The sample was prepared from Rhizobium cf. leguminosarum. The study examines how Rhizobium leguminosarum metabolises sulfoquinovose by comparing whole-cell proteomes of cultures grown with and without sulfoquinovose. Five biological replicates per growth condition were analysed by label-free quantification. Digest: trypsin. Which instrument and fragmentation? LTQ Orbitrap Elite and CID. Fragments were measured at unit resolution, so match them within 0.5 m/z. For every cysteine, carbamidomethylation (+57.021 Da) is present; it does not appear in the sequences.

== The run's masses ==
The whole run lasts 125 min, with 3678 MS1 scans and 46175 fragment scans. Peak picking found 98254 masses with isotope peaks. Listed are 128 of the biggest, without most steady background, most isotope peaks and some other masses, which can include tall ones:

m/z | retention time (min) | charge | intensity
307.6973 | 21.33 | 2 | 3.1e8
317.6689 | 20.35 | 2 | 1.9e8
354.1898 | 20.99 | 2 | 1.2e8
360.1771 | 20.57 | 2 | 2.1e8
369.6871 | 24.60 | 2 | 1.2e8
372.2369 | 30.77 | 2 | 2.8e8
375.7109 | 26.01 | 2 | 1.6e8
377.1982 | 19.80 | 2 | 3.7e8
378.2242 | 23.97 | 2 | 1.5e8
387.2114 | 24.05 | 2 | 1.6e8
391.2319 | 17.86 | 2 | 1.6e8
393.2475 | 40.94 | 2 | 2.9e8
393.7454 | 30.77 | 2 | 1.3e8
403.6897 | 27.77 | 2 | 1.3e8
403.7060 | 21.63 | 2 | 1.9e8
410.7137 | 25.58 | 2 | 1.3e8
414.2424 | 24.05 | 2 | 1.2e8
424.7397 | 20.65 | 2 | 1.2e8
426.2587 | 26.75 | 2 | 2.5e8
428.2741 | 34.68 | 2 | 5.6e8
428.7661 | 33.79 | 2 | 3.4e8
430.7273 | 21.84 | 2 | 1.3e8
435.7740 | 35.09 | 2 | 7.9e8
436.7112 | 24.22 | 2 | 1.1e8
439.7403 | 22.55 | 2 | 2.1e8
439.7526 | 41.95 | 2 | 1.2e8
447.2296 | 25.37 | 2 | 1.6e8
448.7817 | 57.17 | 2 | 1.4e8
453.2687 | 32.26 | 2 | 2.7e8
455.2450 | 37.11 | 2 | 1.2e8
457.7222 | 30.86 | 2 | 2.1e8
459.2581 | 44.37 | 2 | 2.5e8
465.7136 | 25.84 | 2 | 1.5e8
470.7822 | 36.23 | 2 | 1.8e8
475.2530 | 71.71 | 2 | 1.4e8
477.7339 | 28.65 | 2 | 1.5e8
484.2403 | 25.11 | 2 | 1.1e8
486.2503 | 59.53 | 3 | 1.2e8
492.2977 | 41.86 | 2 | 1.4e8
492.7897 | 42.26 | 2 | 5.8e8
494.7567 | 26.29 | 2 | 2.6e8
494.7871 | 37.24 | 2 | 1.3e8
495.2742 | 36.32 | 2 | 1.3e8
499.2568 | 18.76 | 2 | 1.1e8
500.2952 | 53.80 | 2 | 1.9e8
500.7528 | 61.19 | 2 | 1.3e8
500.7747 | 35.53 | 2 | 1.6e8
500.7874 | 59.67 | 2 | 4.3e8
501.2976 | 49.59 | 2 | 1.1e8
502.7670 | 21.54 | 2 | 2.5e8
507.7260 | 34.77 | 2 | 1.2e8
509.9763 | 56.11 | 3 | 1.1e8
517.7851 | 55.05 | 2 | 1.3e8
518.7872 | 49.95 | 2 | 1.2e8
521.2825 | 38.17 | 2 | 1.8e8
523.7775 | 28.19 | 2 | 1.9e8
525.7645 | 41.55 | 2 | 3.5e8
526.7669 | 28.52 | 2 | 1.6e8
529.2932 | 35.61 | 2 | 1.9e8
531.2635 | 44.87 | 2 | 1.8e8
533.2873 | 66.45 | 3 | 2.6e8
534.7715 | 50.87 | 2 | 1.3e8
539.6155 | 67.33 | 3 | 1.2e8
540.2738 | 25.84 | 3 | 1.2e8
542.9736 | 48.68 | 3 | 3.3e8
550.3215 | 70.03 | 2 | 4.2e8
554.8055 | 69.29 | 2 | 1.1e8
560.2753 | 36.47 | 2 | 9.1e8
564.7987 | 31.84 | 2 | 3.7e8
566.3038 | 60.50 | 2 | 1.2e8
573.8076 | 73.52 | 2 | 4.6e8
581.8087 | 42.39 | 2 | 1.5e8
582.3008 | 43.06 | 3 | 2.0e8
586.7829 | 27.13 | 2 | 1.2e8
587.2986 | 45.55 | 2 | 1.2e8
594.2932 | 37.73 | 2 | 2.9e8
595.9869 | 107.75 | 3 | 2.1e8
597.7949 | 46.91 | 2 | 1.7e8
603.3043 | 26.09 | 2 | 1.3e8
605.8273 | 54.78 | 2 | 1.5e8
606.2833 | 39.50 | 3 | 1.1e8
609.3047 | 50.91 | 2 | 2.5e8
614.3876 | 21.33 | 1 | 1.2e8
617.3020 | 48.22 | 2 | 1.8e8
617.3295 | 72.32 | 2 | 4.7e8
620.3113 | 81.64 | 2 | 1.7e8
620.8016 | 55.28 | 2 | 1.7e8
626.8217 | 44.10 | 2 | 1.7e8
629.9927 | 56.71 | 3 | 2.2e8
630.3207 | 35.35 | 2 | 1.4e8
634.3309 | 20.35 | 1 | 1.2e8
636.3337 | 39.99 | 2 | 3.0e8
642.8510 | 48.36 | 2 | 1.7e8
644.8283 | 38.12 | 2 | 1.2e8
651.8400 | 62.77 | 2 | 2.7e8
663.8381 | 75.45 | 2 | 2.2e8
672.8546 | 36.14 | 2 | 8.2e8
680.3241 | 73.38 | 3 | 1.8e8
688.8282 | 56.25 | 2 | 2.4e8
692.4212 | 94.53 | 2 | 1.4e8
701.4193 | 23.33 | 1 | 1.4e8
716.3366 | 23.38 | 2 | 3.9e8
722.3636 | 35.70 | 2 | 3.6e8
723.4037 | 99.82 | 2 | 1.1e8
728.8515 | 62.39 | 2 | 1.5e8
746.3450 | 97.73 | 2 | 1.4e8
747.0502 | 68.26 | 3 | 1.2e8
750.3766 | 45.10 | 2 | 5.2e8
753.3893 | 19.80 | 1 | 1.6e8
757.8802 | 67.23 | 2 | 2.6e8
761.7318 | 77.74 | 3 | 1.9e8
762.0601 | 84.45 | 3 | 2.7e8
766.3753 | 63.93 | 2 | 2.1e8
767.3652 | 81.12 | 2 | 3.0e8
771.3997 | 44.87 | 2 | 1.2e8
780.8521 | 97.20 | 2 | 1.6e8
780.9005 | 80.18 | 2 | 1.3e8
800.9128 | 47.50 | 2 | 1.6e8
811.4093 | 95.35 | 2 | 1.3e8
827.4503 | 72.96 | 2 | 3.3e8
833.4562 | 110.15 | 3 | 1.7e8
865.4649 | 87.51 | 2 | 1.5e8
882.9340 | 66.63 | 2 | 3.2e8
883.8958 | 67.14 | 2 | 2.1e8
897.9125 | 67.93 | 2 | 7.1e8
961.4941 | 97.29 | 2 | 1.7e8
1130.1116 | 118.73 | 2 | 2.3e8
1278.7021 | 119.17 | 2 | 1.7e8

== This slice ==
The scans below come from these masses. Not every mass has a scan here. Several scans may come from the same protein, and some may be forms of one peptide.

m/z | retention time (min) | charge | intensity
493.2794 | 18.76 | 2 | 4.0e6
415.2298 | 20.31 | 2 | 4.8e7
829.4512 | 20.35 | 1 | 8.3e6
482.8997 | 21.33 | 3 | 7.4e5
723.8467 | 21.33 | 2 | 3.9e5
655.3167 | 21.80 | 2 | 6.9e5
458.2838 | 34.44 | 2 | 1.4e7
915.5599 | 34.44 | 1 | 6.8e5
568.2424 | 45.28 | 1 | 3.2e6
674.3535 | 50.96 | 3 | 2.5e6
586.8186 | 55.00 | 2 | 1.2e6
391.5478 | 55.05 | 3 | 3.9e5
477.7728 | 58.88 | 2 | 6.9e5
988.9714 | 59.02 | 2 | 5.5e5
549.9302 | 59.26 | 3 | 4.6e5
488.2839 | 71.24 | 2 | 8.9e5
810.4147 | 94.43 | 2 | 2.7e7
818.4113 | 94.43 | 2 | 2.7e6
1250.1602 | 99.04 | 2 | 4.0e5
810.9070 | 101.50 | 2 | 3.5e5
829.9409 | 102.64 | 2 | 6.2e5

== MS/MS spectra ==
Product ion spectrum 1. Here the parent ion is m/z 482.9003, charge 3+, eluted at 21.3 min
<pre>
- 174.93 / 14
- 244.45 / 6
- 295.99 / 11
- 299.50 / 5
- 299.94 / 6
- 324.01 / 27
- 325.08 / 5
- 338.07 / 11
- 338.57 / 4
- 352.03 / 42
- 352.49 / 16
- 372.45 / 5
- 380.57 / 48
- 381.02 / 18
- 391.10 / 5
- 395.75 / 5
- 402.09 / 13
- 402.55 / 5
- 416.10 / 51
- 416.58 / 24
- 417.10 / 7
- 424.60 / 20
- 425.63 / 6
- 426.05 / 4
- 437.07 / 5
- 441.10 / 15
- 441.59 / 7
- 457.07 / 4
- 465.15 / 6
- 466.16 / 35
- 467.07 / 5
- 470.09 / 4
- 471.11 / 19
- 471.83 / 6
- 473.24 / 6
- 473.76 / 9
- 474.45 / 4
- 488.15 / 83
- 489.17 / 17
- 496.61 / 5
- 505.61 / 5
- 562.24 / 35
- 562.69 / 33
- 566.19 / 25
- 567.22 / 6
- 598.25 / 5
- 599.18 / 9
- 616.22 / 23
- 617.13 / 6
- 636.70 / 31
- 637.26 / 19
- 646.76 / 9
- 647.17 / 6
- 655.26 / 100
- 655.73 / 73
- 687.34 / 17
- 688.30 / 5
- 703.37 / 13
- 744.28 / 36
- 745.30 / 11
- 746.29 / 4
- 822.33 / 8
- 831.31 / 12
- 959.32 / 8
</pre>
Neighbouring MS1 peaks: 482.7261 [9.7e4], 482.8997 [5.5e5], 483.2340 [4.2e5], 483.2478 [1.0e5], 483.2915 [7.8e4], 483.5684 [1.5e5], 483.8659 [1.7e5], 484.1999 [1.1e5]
Ion assignments:
- 174.93: y1 +R
- 391.10: y3 +TD
- 488.15: y4 +P
- 616.22: y5 +Q
- 687.34: y6 +A
- 744.28: y7 +G
- 441.10: y8(2+) +H
- 505.61: y9(2+) +E
- 562.24: y10(2+) +I
- 655.26: y11(2+) +W
- 324.01: b2 +HW
- 437.07: b3 +I
- 566.19: b4 +E
- 703.37: b5 +H
- 352.03: b5(2+)
- 380.57: b6(2+) +G
- 831.31: b7 +A
- 416.10: b7(2+)
- 959.32: b8 +Q
- 636.70: b11(2+) +PTD
- 470.09: y4-H2O
- 598.25: y5-H2O
- 599.18: y5-NH3
- 295.99: a2
- 471.11: y4-NH3 or b8-H2O(2+)
- 646.76: y11-NH3(2+) or y11-H2O(2+)
- 489.17: y4+i
- 567.22: b4+i
- 617.13: y5+i
- 688.30: y6+i
- 745.30: y7+i
Peptide call: HWIEHGAQPTDR (almost certain, 99%)

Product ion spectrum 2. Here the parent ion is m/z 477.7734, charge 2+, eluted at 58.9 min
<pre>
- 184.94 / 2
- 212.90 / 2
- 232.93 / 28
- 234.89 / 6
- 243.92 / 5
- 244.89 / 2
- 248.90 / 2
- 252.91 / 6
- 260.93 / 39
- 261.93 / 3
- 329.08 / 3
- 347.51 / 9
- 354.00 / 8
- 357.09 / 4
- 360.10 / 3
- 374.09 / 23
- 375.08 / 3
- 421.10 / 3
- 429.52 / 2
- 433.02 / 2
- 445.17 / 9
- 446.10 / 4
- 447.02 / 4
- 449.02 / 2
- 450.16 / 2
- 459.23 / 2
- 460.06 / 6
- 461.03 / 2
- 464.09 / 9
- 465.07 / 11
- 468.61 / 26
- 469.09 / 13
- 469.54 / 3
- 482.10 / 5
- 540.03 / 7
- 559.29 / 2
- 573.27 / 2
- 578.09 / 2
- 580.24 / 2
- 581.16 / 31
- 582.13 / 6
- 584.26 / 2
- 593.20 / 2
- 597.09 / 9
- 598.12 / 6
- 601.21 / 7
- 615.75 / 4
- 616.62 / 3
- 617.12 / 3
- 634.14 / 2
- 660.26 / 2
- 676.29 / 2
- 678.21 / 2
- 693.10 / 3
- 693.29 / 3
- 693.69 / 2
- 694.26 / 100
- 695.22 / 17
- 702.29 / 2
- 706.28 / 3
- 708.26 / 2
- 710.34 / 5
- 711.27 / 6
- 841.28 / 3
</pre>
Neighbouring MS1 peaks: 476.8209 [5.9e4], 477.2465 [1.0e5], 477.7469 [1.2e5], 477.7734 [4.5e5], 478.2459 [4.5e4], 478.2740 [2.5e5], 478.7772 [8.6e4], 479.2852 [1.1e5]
Ion assignments:
- 252.91: y2 +PH
- 354.00: y3 +T
- 482.10: y4 +Q
- 581.16: y5 +V
- 694.26: y6 +L
- 347.51: y6(2+)
- 841.28: y7 +F
- 421.10: y7(2+)
- 260.93: b2 +LF
- 374.09: b3 +L
- 601.21: b5 +VQ
- 702.29: b6 +T
- 464.09: y4-H2O
- 465.07: y4-NH3
- 676.29: y6-H2O
- 584.26: b5-NH3
- 232.93: a2
- 445.17: a4
- 468.61: prec-H2O(2+)
- 375.08: b3+i
- 582.13: y5+i
- 695.22: y6+i
Peptide call: LFLVQTPH (almost certain, 99%)

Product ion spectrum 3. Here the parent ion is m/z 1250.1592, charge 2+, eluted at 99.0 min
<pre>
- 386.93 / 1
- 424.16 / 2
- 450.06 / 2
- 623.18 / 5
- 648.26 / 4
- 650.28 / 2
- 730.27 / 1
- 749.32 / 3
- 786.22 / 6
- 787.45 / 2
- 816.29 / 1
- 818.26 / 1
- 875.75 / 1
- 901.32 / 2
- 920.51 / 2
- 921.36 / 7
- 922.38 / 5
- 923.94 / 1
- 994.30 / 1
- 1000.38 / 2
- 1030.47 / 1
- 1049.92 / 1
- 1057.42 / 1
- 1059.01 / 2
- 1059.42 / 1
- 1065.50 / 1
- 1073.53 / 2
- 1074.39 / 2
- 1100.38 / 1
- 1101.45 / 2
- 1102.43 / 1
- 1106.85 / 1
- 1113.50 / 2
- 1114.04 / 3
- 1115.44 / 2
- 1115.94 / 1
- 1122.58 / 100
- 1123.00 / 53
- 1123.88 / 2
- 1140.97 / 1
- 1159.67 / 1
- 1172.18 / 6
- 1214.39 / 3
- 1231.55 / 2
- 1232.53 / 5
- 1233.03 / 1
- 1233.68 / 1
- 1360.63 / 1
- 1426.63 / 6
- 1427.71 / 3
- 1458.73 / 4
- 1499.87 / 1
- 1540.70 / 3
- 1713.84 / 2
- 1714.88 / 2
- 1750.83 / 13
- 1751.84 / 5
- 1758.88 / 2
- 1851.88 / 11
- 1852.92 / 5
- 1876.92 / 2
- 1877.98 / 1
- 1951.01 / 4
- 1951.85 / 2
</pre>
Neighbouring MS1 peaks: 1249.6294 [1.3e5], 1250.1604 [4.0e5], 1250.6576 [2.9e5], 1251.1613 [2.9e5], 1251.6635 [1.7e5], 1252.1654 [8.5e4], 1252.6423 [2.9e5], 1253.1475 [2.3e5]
Ion assignments:
- 623.18: y5
- 786.22: y6 +Y
- 1214.39: y10
- 1426.63: y12 +PD
- 1540.70: y13 +N
- 1750.83: y15 +PL
- 1851.88: y16 +T
- 1951.01: y17 +V
- 1122.58: y20(2+) +PPV
- 1172.18: y21(2+) +V
- 648.26: b7
- 749.32: b8 +T
- 1073.53: b11 +PLN
- 1113.50: y20-H2O(2+)
- 1074.39: b11+i
- 1427.71: y12+i
- 1751.84: y15+i
- 1852.92: y16+i
- 1951.85: y17+i
Peptide call: GVVPPVVTPLNPDLTVDYPSYTR (almost certain, 99%)

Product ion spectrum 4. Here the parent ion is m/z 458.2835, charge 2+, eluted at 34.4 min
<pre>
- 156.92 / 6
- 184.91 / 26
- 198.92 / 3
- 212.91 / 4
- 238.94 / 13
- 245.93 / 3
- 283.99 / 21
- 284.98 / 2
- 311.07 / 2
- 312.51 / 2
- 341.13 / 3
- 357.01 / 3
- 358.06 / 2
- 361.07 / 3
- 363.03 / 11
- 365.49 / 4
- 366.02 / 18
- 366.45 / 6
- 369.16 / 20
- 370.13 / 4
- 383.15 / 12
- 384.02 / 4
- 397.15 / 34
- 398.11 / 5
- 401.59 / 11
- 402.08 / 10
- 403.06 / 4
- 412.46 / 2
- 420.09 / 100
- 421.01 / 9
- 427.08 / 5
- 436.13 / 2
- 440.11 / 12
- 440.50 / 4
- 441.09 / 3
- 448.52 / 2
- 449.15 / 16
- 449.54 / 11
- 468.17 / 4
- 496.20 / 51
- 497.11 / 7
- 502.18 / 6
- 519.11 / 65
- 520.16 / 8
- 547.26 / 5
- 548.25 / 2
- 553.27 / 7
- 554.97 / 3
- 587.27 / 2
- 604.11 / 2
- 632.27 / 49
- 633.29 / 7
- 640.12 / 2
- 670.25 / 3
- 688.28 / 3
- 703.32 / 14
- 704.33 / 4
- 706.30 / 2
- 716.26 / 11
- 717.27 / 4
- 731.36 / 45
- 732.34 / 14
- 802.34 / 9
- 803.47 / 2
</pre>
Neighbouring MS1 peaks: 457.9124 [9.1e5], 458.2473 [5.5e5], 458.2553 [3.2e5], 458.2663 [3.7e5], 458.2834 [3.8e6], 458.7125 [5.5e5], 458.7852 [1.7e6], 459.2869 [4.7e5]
Ion assignments:
- 363.03: y3 +STR
- 420.09: y4 +G
- 519.11: y5 +V
- 632.27: y6 +I
- 731.36: y7 +V
- 366.02: y7(2+)
- 802.34: y8 +A
- 401.59: y8(2+)
- 184.91: b2 +IA
- 283.99: b3 +V
- 397.15: b4 +I
- 496.20: b5 +V
- 553.27: b6 +G
- 502.18: y5-NH3
- 369.16: a4
- 449.15: prec-H2O(2+)
- 398.11: b4+i
- 421.01: y4+i
- 497.11: b5+i
- 520.16: y5+i
- 633.29: y6+i
- 732.34: y7+i
- 803.47: y8+i
Peptide call: IAVIVGSTR (almost certain, 99%)

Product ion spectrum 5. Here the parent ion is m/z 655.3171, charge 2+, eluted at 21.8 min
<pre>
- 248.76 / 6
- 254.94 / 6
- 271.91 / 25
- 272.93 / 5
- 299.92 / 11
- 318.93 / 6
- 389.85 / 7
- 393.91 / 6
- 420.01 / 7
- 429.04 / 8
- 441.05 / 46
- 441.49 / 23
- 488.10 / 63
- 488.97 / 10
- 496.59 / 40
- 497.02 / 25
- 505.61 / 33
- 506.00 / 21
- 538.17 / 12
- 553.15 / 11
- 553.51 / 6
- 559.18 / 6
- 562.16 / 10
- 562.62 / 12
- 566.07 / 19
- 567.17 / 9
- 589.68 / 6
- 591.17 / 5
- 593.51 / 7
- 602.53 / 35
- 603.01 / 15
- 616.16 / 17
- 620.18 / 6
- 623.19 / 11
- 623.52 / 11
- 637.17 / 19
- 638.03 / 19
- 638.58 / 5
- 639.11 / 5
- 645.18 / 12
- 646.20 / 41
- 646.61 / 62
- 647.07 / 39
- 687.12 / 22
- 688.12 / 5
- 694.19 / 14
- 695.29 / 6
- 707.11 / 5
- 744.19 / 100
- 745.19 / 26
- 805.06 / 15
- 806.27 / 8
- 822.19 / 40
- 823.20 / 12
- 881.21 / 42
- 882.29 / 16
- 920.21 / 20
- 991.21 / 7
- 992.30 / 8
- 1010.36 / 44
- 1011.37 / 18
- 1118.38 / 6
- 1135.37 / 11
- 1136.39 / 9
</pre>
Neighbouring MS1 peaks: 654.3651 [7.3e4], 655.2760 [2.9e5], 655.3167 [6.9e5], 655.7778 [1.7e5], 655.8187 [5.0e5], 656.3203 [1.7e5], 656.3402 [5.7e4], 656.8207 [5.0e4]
Relative to scan 1, this peptide measures about 137.06 Da lighter. Shared peaks include that scan's y4, y5, y6, y7, y8(2+), y9(2+) and y10(2+). Shifted by that mass: scan 1's b3 to 299.92 (b2 here), b4 to 429.04 (b3 here), b5 to 566.07 (b4 here), b7 to 694.19 (b6 here), b8 to 822.19 (b7 here).
Ion assignments:
- 488.10: y4
- 616.16: y5 +Q
- 687.12: y6 +A
- 744.19: y7 +G
- 881.21: y8 +H
- 441.05: y8(2+)
- 1010.36: y9 +E
- 505.61: y9(2+)
- 562.62: y10(2+) +I
- 299.92: b2 +WI
- 429.04: b3 +E
- 566.07: b4 +H
- 623.19: b5 +G
- 694.19: b6 +A
- 822.19: b7 +Q
- 1135.37: b10 +PTD
- 553.15: y10-H2O(2+)
- 1118.38: b10-NH3
- 538.17: a4
- 271.91: a2 or y2-H2O
- 646.61: prec-H2O(2+)
- 488.97: y4+i
- 567.17: b4+i
- 688.12: y6+i
- 695.29: b6+i
- 745.19: y7+i
- 823.20: b7+i
- 882.29: y8+i
- 1011.37: y9+i
- 1136.39: b10+i
Peptide call: WIEHGAQPTDR (almost certain, 99%)

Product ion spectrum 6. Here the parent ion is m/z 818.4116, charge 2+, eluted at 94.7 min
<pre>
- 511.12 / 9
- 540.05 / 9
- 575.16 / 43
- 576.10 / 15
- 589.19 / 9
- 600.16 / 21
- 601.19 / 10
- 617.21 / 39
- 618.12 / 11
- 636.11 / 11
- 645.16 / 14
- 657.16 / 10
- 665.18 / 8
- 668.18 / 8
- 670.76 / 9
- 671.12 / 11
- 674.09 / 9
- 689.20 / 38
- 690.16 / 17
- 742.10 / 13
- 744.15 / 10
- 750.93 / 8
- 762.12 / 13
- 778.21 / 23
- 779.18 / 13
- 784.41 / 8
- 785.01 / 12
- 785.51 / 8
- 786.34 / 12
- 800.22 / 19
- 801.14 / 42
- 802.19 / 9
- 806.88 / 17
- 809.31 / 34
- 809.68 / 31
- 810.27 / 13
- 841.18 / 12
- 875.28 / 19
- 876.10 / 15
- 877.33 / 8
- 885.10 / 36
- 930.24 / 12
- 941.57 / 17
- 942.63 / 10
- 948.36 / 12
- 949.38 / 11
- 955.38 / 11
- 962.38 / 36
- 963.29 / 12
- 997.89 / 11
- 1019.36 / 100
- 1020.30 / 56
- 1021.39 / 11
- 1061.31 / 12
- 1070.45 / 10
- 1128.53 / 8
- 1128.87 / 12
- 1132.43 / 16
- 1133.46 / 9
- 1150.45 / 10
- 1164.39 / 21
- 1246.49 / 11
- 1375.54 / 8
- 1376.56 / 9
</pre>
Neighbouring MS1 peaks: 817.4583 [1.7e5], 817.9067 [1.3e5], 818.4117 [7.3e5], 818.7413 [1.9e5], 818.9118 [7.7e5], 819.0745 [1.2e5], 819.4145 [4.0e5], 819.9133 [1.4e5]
Ion assignments:
- 575.16: y5
- 689.20: y6 +N
- 875.28: y7 +W
- 962.38: y8 +S
- 1019.36: y9 +G
- 1132.43: y10 +L
- 1246.49: y11 +N
- 1375.54: y12 +E
- 617.21: b5
- 674.09: b6 +G
- 1061.31: b9 +SWN
- 600.16: b5-NH3
- 657.16: b6-NH3
- 930.24: b8-NH3
- 589.19: a5
- 809.31: prec-H2O(2+)
- 576.10: y5+i
- 601.19: b5-NH3+i
- 618.12: b5+i
- 690.16: y6+i
- 963.29: y8+i
- 1020.30: y9+i
- 1133.46: y10+i
Peptide call: FLENLGSWNPM(+15.99)LAK (almost certain, 99%)

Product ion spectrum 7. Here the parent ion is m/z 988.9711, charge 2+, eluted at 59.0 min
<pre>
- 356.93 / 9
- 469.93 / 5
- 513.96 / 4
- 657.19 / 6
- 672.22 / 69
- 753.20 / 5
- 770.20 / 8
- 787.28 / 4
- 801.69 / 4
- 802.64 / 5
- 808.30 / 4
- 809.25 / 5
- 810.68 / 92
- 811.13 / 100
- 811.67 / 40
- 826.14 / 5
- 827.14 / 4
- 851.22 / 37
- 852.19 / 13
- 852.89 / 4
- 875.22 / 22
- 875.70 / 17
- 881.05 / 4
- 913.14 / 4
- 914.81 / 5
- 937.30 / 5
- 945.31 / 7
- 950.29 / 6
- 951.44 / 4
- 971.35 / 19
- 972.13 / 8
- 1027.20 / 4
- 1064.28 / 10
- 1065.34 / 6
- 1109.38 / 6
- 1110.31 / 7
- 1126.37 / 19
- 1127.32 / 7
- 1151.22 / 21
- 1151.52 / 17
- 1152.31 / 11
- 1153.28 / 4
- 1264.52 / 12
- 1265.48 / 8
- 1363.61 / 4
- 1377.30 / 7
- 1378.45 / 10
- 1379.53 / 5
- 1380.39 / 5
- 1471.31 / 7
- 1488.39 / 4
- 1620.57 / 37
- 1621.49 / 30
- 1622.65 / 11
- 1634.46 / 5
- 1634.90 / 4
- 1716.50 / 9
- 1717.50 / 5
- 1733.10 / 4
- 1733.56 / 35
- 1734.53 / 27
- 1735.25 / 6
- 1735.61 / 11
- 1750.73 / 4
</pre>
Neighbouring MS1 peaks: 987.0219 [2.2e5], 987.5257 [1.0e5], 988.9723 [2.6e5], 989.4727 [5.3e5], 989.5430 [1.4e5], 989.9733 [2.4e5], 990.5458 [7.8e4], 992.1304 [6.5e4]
Ion assignments:
- 851.22: y7
- 950.29: y8 +V
- 1064.28: y9 +N
- 1151.22: y10 +S
- 1264.52: y11 +I
- 1620.57: y15
- 811.13: y15(2+)
- 875.22: y16(2+) +E
- 356.93: b3 +NIE
- 826.14: b8
- 913.14: b9 +S
- 1027.20: b10 +N
- 1126.37: b11 +V
- 1471.31: b14 +GCQ
- 1634.46: b15 +Y
- 1733.56: b16 +V
- 808.30: b8-H2O
- 809.25: b8-NH3
- 1109.38: b11-NH3
- 1716.50: b16-NH3
- 852.19: y7+i
- 1065.34: y9+i
- 1127.32: b11+i
- 1265.48: y11+i
- 1621.49: y15+i
- 1717.50: b16-NH3+i
- 1734.53: b16+i
Peptide call: NIEPSGDISNVGCQYVPK (almost certain, 99%)

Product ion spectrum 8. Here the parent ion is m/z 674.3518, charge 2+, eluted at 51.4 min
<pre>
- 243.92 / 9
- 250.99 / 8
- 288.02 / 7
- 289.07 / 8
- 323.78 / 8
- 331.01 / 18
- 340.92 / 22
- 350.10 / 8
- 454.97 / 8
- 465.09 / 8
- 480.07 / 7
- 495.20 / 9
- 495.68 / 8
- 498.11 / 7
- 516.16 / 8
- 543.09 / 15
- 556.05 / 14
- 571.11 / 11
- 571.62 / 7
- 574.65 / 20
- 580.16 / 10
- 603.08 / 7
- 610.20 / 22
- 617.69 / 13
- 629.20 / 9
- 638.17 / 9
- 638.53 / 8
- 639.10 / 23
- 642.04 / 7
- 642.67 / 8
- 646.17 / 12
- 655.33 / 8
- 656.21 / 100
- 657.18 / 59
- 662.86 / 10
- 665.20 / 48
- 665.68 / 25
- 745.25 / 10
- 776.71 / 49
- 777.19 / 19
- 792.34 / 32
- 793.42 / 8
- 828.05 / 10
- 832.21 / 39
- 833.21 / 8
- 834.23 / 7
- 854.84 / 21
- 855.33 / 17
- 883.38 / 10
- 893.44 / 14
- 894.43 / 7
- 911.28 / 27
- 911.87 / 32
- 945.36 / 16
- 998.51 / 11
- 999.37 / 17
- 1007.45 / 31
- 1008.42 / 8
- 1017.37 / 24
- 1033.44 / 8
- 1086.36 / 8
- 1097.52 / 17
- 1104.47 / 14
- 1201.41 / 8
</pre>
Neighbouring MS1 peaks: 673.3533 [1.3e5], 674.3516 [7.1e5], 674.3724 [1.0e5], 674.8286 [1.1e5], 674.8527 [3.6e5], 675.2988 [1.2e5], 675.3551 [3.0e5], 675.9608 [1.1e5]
Ion assignments:
- 243.92: y2 +PK
- 331.01: y3 +S
- 745.25: y7
- 832.21: y8 +S
- 945.36: y9 +L
- 580.16: y11(2+) +TL
- 516.16: b5
- 603.08: b6 +S
- 1017.37: b10
- 1104.47: b11 +S
- 1201.41: b12 +P
- 498.11: b5-H2O
- 999.37: b10-H2O
- 1086.36: b11-H2O
- 665.20: prec-H2O(2+)
- 833.21: y8+i
Peptide call: STTLLSEDGLSPK (more likely than not, 70%)

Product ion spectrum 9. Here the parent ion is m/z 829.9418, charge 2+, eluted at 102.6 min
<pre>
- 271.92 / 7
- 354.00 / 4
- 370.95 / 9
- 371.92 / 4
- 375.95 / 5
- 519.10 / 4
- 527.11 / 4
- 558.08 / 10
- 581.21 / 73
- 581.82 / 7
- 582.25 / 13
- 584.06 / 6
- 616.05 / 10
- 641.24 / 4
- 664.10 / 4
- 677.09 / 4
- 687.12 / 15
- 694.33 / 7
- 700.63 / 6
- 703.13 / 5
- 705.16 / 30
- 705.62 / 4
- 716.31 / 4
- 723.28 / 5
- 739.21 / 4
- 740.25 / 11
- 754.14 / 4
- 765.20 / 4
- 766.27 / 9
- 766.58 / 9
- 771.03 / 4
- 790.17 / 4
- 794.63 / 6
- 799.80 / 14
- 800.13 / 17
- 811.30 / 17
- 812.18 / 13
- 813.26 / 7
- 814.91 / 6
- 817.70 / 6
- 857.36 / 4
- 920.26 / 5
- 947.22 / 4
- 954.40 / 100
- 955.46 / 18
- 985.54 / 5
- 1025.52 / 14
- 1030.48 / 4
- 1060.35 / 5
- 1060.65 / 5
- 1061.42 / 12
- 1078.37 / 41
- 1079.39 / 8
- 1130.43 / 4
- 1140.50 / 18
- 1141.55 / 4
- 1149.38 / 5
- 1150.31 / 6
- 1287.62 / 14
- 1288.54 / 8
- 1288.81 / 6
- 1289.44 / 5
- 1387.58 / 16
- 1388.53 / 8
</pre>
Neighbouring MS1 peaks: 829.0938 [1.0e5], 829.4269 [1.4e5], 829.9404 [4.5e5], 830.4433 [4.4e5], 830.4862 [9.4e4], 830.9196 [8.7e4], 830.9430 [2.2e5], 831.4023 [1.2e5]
Ion assignments:
- 271.92: y2 +PR
- 370.95: y3 +V
- 581.21: y5 +PI
- 694.33: y6 +L
- 857.36: y7 +Y
- 954.40: y8 +P
- 1025.52: y9 +A
- 1140.50: y10 +D
- 1287.62: y11 +F
- 519.10: b4
- 705.16: b6 +DA
- 1078.37: b9 +PYL
- 1288.54: b11 +PI
- 1387.58: b12 +V
- 616.05: b5-H2O
- 687.12: b6-H2O
- 947.22: b8-H2O
- 1060.35: b9-H2O
- 677.09: a6
- 955.46: y8+i
- 1079.39: b9+i
- 1141.55: y10+i
- 1388.53: b12+i
Peptide call: EELFDAPYLPIVPR (almost certain, 99%)

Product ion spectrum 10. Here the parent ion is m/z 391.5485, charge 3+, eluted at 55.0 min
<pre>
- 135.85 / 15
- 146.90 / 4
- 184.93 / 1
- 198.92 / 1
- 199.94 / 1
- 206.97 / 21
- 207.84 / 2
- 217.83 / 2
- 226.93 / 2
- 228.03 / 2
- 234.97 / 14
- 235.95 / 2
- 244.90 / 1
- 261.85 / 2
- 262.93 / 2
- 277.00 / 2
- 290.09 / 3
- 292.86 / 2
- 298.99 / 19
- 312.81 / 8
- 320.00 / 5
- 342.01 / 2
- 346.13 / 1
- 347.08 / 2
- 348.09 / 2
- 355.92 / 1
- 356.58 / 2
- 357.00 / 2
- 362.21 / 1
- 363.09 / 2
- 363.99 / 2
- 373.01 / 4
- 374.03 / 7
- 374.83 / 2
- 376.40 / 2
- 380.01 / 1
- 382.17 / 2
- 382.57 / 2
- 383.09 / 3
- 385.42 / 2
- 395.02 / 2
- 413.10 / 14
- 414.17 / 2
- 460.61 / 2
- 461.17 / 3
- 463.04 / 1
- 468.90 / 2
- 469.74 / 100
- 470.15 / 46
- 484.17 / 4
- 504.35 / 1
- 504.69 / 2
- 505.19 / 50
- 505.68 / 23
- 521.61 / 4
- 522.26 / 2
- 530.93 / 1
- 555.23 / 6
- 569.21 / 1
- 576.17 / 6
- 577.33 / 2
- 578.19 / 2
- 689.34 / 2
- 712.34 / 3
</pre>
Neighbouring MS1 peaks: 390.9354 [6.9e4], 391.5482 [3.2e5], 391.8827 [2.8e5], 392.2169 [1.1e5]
Ion assignments:
- 413.10: y3 +EHK
- 484.17: y4 +A
- 298.99: y5(2+) +L
- 712.34: y6 +D
- 356.58: y6(2+)
- 469.74: y8(2+) +LL
- 505.19: y9(2+) +A
- 234.97: b2 +YA
- 461.17: b4 +LL
- 576.17: b5 +D
- 689.34: b6 +L
- 320.00: a3
- 206.97: a2 or y3(2+)
- 135.85: Y immonium
- 414.17: y3+i
- 577.33: b5+i
Peptide call: YALLDLAEHK (almost certain, 99%)

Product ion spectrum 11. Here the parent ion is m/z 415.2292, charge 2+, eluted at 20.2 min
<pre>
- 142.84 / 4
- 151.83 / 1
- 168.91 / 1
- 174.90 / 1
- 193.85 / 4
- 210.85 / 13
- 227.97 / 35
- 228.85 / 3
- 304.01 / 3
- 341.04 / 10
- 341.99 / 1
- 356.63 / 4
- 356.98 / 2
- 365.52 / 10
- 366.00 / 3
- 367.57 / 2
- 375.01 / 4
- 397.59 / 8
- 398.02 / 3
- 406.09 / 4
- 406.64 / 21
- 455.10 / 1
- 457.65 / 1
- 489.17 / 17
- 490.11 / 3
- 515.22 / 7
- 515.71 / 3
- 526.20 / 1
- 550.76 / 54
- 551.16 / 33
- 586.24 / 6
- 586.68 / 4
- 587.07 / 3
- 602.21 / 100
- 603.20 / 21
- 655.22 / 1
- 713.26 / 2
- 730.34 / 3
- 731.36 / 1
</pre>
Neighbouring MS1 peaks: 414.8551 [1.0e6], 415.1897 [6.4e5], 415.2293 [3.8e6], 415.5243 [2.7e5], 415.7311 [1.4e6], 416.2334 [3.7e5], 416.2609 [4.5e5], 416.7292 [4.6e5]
Ion assignments:
- 304.01: y2 +ER
- 375.01: y3 +A
- 489.17: y4 +N
- 602.21: y5 +L
- 730.34: y6 +Q
- 365.52: y6(2+)
- 227.97: b2 +VQ
- 341.04: b3 +L
- 455.10: b4 +N
- 526.20: b5 +A
- 655.22: b6 +E
- 713.26: y6-NH3
- 210.85: b2-NH3
- 406.09: prec-H2O(2+)
- 490.11: y4+i
- 603.20: y5+i
- 731.36: y6+i
Peptide call: VQLNAER (almost certain, 99%)

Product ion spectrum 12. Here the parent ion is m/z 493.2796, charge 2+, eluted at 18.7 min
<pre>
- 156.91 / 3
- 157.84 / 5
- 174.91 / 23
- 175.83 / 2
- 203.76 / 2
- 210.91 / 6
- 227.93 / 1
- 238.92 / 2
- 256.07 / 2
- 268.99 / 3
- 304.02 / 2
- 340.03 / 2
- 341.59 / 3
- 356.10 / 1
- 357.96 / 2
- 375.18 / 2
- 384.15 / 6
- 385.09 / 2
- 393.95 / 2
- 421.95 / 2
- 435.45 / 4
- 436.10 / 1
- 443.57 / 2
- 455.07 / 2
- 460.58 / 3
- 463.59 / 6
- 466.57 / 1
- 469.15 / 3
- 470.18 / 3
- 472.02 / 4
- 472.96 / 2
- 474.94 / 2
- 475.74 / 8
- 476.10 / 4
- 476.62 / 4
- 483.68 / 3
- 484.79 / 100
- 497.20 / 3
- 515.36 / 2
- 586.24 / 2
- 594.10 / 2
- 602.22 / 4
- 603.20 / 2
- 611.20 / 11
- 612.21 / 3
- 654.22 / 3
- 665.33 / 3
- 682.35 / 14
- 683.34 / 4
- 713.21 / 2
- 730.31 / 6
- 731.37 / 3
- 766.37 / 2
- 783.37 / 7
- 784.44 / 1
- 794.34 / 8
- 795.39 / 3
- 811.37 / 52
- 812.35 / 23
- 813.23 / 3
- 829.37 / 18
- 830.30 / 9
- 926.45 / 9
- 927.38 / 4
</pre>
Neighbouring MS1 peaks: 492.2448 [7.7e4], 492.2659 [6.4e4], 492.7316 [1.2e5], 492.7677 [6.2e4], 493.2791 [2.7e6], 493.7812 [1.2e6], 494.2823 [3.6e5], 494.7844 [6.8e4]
Against scan 11, this peptide measures about 156.10 Da heavier. The peaks in common include that scan's y2, y5 and y6. Moved by the same mass: that scan's b2 to 384.15 (b3 here), b3 to 497.20 (b4 here), b4 to 611.20 (b5 here), b5 to 682.35 (b6 here), b6 to 811.37 (b7 here).
Ion assignments:
- 174.91: y1 +R
- 304.02: y2 +E
- 602.22: y5 +LNA
- 730.31: y6 +Q
- 829.37: y7 +V
- 384.15: b3 +RVQ
- 497.20: b4 +L
- 611.20: b5 +N
- 682.35: b6 +A
- 811.37: b7 +E
- 665.33: b6-NH3
- 794.34: b7-NH3
- 783.37: a7
- 385.09: b3+i
- 603.20: y5+i
- 612.21: b5+i
- 683.34: b6+i
- 731.37: y6+i
- 795.39: b7-NH3+i
- 830.30: y7+i
Peptide call: RVQLNAER (almost certain, 99%)

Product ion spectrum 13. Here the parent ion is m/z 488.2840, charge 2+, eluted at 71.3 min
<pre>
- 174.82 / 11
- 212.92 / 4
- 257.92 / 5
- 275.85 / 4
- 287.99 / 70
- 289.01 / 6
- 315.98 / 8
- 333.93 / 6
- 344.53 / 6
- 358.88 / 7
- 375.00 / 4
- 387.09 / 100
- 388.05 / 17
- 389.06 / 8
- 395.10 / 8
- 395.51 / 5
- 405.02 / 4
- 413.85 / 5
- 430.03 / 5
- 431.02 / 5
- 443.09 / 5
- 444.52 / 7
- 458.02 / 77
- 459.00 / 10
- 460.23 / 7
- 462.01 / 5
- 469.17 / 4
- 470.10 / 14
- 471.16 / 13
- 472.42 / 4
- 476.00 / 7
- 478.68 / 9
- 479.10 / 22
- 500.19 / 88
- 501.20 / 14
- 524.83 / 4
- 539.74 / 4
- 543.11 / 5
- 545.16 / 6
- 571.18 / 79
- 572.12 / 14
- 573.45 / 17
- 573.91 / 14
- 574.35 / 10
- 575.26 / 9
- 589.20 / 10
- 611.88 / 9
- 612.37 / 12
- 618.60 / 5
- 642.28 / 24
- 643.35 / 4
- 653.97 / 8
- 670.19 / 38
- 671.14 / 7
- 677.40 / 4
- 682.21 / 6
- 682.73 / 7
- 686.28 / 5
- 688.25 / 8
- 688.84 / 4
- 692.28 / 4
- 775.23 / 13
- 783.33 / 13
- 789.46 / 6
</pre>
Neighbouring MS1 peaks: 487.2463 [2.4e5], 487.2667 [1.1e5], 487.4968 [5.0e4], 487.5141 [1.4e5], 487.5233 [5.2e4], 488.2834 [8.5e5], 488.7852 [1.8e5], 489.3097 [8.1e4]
Ion assignments:
- 174.82: y1 +R
- 287.99: y2 +L
- 387.09: y3 +V
- 500.19: y4 +L
- 571.18: y5 +A
- 642.28: y6 +A
- 789.46: y7 +F
- 395.10: y7(2+)
- 333.93: b3 +EGF
- 405.02: b4 +A
- 476.00: b5 +A
- 589.20: b6 +L
- 688.25: b7 +V
- 315.98: b3-H2O
- 458.02: b5-H2O
- 670.19: b7-H2O
- 783.33: b8-H2O
- 479.10: prec-H2O(2+)
- 388.05: y3+i
- 459.00: b5-H2O+i
- 501.20: y4+i
- 572.12: y5+i
- 643.35: y6+i
- 671.14: b7-H2O+i
Peptide call: EGFAALVLR (almost certain, 99%)

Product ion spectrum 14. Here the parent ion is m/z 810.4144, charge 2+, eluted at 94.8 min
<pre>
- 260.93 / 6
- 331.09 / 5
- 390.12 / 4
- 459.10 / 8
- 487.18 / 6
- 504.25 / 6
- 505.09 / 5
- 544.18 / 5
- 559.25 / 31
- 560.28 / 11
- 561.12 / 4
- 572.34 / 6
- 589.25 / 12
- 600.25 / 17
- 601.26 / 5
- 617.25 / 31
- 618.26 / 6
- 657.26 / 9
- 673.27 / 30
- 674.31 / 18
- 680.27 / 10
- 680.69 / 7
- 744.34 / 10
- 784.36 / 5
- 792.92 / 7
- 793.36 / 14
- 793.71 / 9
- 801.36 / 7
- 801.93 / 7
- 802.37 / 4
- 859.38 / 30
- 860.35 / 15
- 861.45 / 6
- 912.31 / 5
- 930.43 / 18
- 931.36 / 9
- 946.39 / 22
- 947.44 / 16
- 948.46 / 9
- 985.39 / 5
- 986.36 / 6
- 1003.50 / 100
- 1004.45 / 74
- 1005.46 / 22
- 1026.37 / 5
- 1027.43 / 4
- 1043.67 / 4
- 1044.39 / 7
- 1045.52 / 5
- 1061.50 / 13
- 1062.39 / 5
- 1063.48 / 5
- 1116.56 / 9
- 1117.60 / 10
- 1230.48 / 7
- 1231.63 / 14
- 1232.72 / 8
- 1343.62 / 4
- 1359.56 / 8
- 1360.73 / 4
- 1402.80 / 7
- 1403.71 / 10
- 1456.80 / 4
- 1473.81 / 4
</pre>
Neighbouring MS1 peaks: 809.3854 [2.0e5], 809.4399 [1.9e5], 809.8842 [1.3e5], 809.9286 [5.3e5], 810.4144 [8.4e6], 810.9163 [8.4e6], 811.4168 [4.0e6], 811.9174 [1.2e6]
Against scan 6, the neutral mass is about 15.99 Da lighter. The peaks in common include that scan's b5, b6 and b9. Shifted by that mass: scan 6's y5 to 559.25, y6 to 673.27, y7 to 859.38, y8 to 946.39, y9 to 1003.50.
Ion assignments:
- 331.09: y3 +LAK
- 559.25: y5 +PM
- 673.27: y6 +N
- 859.38: y7 +W
- 946.39: y8 +S
- 1003.50: y9 +G
- 1116.56: y10 +L
- 1230.48: y11 +N
- 1359.56: y12 +E
- 680.27: y12(2+)
- 390.12: b3 +FLE
- 504.25: b4 +N
- 617.25: b5 +L
- 674.31: b6 +G
- 947.44: b8 +SW
- 1061.50: b9 +N
- 985.39: y9-H2O
- 986.36: y9-NH3
- 487.18: b4-NH3
- 600.25: b5-NH3
- 657.26: b6-NH3
- 744.34: b7-NH3
- 930.43: b8-NH3
- 1044.39: b9-NH3
- 589.25: a5
- 801.36: prec-H2O(2+)
- 560.28: y5+i
- 601.26: b5-NH3+i
- 618.26: b5+i
- 860.35: y7+i
- 931.36: b8-NH3+i
- 948.46: b8+i
- 1004.45: y9+i
- 1045.52: b9-NH3+i
- 1062.39: b9+i
- 1360.73: y12+i
Peptide call: FLENLGSWNPMLAK (almost certain, 99%)

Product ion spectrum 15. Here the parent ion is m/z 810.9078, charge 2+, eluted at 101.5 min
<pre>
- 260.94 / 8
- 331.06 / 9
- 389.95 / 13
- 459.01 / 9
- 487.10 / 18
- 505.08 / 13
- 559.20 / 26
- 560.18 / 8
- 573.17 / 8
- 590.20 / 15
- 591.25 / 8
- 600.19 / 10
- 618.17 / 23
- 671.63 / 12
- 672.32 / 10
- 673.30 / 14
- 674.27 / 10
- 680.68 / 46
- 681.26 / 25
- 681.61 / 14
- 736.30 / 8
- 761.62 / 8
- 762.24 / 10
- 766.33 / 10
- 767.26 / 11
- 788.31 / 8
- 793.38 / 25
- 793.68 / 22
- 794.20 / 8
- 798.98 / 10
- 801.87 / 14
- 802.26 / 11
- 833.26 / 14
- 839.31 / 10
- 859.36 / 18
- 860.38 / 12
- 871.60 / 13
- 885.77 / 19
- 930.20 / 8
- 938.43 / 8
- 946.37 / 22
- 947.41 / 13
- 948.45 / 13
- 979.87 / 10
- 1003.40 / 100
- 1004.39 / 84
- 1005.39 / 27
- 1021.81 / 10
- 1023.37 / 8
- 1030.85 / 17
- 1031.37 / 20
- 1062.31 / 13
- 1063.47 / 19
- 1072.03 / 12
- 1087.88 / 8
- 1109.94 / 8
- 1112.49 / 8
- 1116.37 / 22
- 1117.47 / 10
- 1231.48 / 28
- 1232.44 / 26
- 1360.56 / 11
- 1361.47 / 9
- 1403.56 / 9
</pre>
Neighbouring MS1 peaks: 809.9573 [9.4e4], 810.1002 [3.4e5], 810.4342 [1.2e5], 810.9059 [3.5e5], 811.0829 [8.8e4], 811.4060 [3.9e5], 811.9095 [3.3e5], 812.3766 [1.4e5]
Compared with scan 14, this peptide measures about 0.99 Da heavier. Shared peaks include scan 14's y3, y5, y6, y7, y8, y9, y10 and y12(2+).
Ion assignments:
- 331.06: y3 +LAK
- 559.20: y5 +PM
- 673.30: y6 +N
- 859.36: y7 +W
- 946.37: y8 +S
- 1003.40: y9 +G
- 1116.37: y10 +L
- 1231.48: y11 +N(+0.98)
- 1360.56: y12 +E
- 680.68: y12(2+)
- 260.94: b2 +FL
- 505.08: b4 +EN(+0.98)
- 618.17: b5 +L
- 762.24: b7 +GS
- 948.45: b8 +W
- 1062.31: b9 +N
- 1403.56: b12 +PML
- 487.10: b4-H2O
- 600.19: b5-H2O
- 930.20: b8-H2O
- 590.20: a5
- 801.87: prec-H2O(2+)
- 560.18: y5+i
- 860.38: y7+i
- 947.41: y8+i
- 1117.47: y10+i
- 1232.44: y11+i
- 1361.47: y12+i
Peptide call: FLEN(+0.98)LGSWNPMLAK (almost certain, 98%)

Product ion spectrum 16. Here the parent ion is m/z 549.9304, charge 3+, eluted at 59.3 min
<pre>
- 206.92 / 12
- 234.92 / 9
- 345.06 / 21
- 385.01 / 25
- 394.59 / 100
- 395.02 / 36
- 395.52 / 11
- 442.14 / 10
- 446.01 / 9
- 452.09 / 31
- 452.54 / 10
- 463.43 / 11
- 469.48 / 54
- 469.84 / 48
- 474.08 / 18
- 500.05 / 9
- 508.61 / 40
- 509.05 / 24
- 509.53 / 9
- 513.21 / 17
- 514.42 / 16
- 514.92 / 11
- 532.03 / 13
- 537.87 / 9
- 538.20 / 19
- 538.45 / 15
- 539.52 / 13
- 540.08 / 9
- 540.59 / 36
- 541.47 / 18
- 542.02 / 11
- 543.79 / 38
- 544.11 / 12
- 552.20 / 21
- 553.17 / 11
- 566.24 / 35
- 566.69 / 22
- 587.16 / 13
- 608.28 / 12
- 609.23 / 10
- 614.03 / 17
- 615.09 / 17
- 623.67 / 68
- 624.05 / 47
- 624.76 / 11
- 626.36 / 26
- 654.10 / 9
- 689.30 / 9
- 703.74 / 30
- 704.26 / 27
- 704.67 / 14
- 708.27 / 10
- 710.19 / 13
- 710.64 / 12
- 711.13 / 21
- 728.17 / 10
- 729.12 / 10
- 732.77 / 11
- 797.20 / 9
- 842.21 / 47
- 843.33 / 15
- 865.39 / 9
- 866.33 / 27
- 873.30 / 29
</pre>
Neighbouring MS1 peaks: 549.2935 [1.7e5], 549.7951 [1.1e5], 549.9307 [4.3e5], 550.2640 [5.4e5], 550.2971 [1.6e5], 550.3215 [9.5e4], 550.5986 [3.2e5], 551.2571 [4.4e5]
Ion assignments:
- 552.20: y4
- 689.30: y5 +H
- 394.59: y6(2+) +V
- 452.09: y7(2+) +D
- 508.61: y8(2+) +L
- 566.24: y9(2+) +D
- 623.67: y10(2+) +D
- 703.74: y11(2+) +C
- 469.84: y11(3+)
- 544.11: prec-H2O(3+)
Peptide call: QLCDDLDVHYLTR (almost certain, 99%)

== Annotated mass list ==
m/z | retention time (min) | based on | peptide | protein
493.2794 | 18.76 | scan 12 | RVQLNAER | rpsP
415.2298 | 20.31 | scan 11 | VQLNAER | rpsP
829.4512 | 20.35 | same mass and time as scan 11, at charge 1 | VQLNAER | rpsP
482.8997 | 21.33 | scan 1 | HWIEHGAQPTDR | rpsP
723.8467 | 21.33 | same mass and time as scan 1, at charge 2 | HWIEHGAQPTDR | rpsP
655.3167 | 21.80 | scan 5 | WIEHGAQPTDR | rpsP
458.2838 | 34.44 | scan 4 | IAVIVGSTR | NAD(P)H-dependent oxidoreductase (A0A7Y2W479)
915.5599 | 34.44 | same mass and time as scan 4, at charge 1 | IAVIVGSTR | NAD(P)H-dependent oxidoreductase (A0A7Y2W479)
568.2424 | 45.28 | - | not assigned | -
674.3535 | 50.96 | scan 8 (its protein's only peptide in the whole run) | STTLLSEDGLSPK (uncertain) | fliI, if the peptide is right (rests on one peptide)
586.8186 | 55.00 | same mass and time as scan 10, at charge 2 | YALLDLAEHK | Dihydrodipicolinate synthase family protein (A0A154INJ5)
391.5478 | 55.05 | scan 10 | YALLDLAEHK | Dihydrodipicolinate synthase family protein (A0A154INJ5)
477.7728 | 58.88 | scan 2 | LFLVQTPH | Cellulose synthase catalytic subunit [UDP-forming] (A0A1S9H5Z2)
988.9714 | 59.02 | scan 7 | NIEPSGDISNVGCQYVPK | Cellulose synthase catalytic subunit [UDP-forming] (A0A1S9H5Z2)
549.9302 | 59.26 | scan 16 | QLCDDLDVHYLTR | Cellulose synthase catalytic subunit [UDP-forming] (A0A1S9H5Z2)
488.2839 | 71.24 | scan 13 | EGFAALVLR | Protein-L-isoaspartate O-methyltransferase (A0A7Y2R403)
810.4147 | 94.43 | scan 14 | FLENLGSWNPMLAK | rpsP
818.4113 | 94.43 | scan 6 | FLENLGSWNPM(+15.99)LAK | rpsP
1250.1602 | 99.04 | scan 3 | GVVPPVVTPLNPDLTVDYPSYTR | Dihydrodipicolinate synthase family protein (A0A154INJ5)
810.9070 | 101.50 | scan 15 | FLEN(+0.98)LGSWNPMLAK | rpsP
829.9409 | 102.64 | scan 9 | EELFDAPYLPIVPR | Protein-L-isoaspartate O-methyltransferase (A0A7Y2R403)

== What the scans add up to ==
- Scans 1, 5, 6, 11, 12, 14 and 15: 5 peptides of Small ribosomal subunit protein bS16 (rpsP, A0A7Y2W4A9, Rhizobium laguerreae). These scans cover residues 33-46, 51-58 and 61-72 of its 123 residues.
- Scans 2, 7 and 16: 3 peptides of Cellulose synthase catalytic subunit [UDP-forming] (EV131_103517, A0A1S9H5Z2, Rhizobium laguerreae). These scans cover residues 195-207, 257-264 and 639-656 of its 730 residues.
- Scans 3 and 10: 2 peptides of Dihydrodipicolinate synthase family protein (A4A59_13400, A0A154INJ5, Rhizobium leguminosarum). These scans cover residues 6-28 and 174-183 of its 305 residues.
- Scans 9 and 13: 2 peptides of Protein-L-isoaspartate O-methyltransferase (HLI17_10985, A0A7Y2R403, Rhizobium laguerreae). These scans cover residues 9-17 and 199-212 of its 217 residues.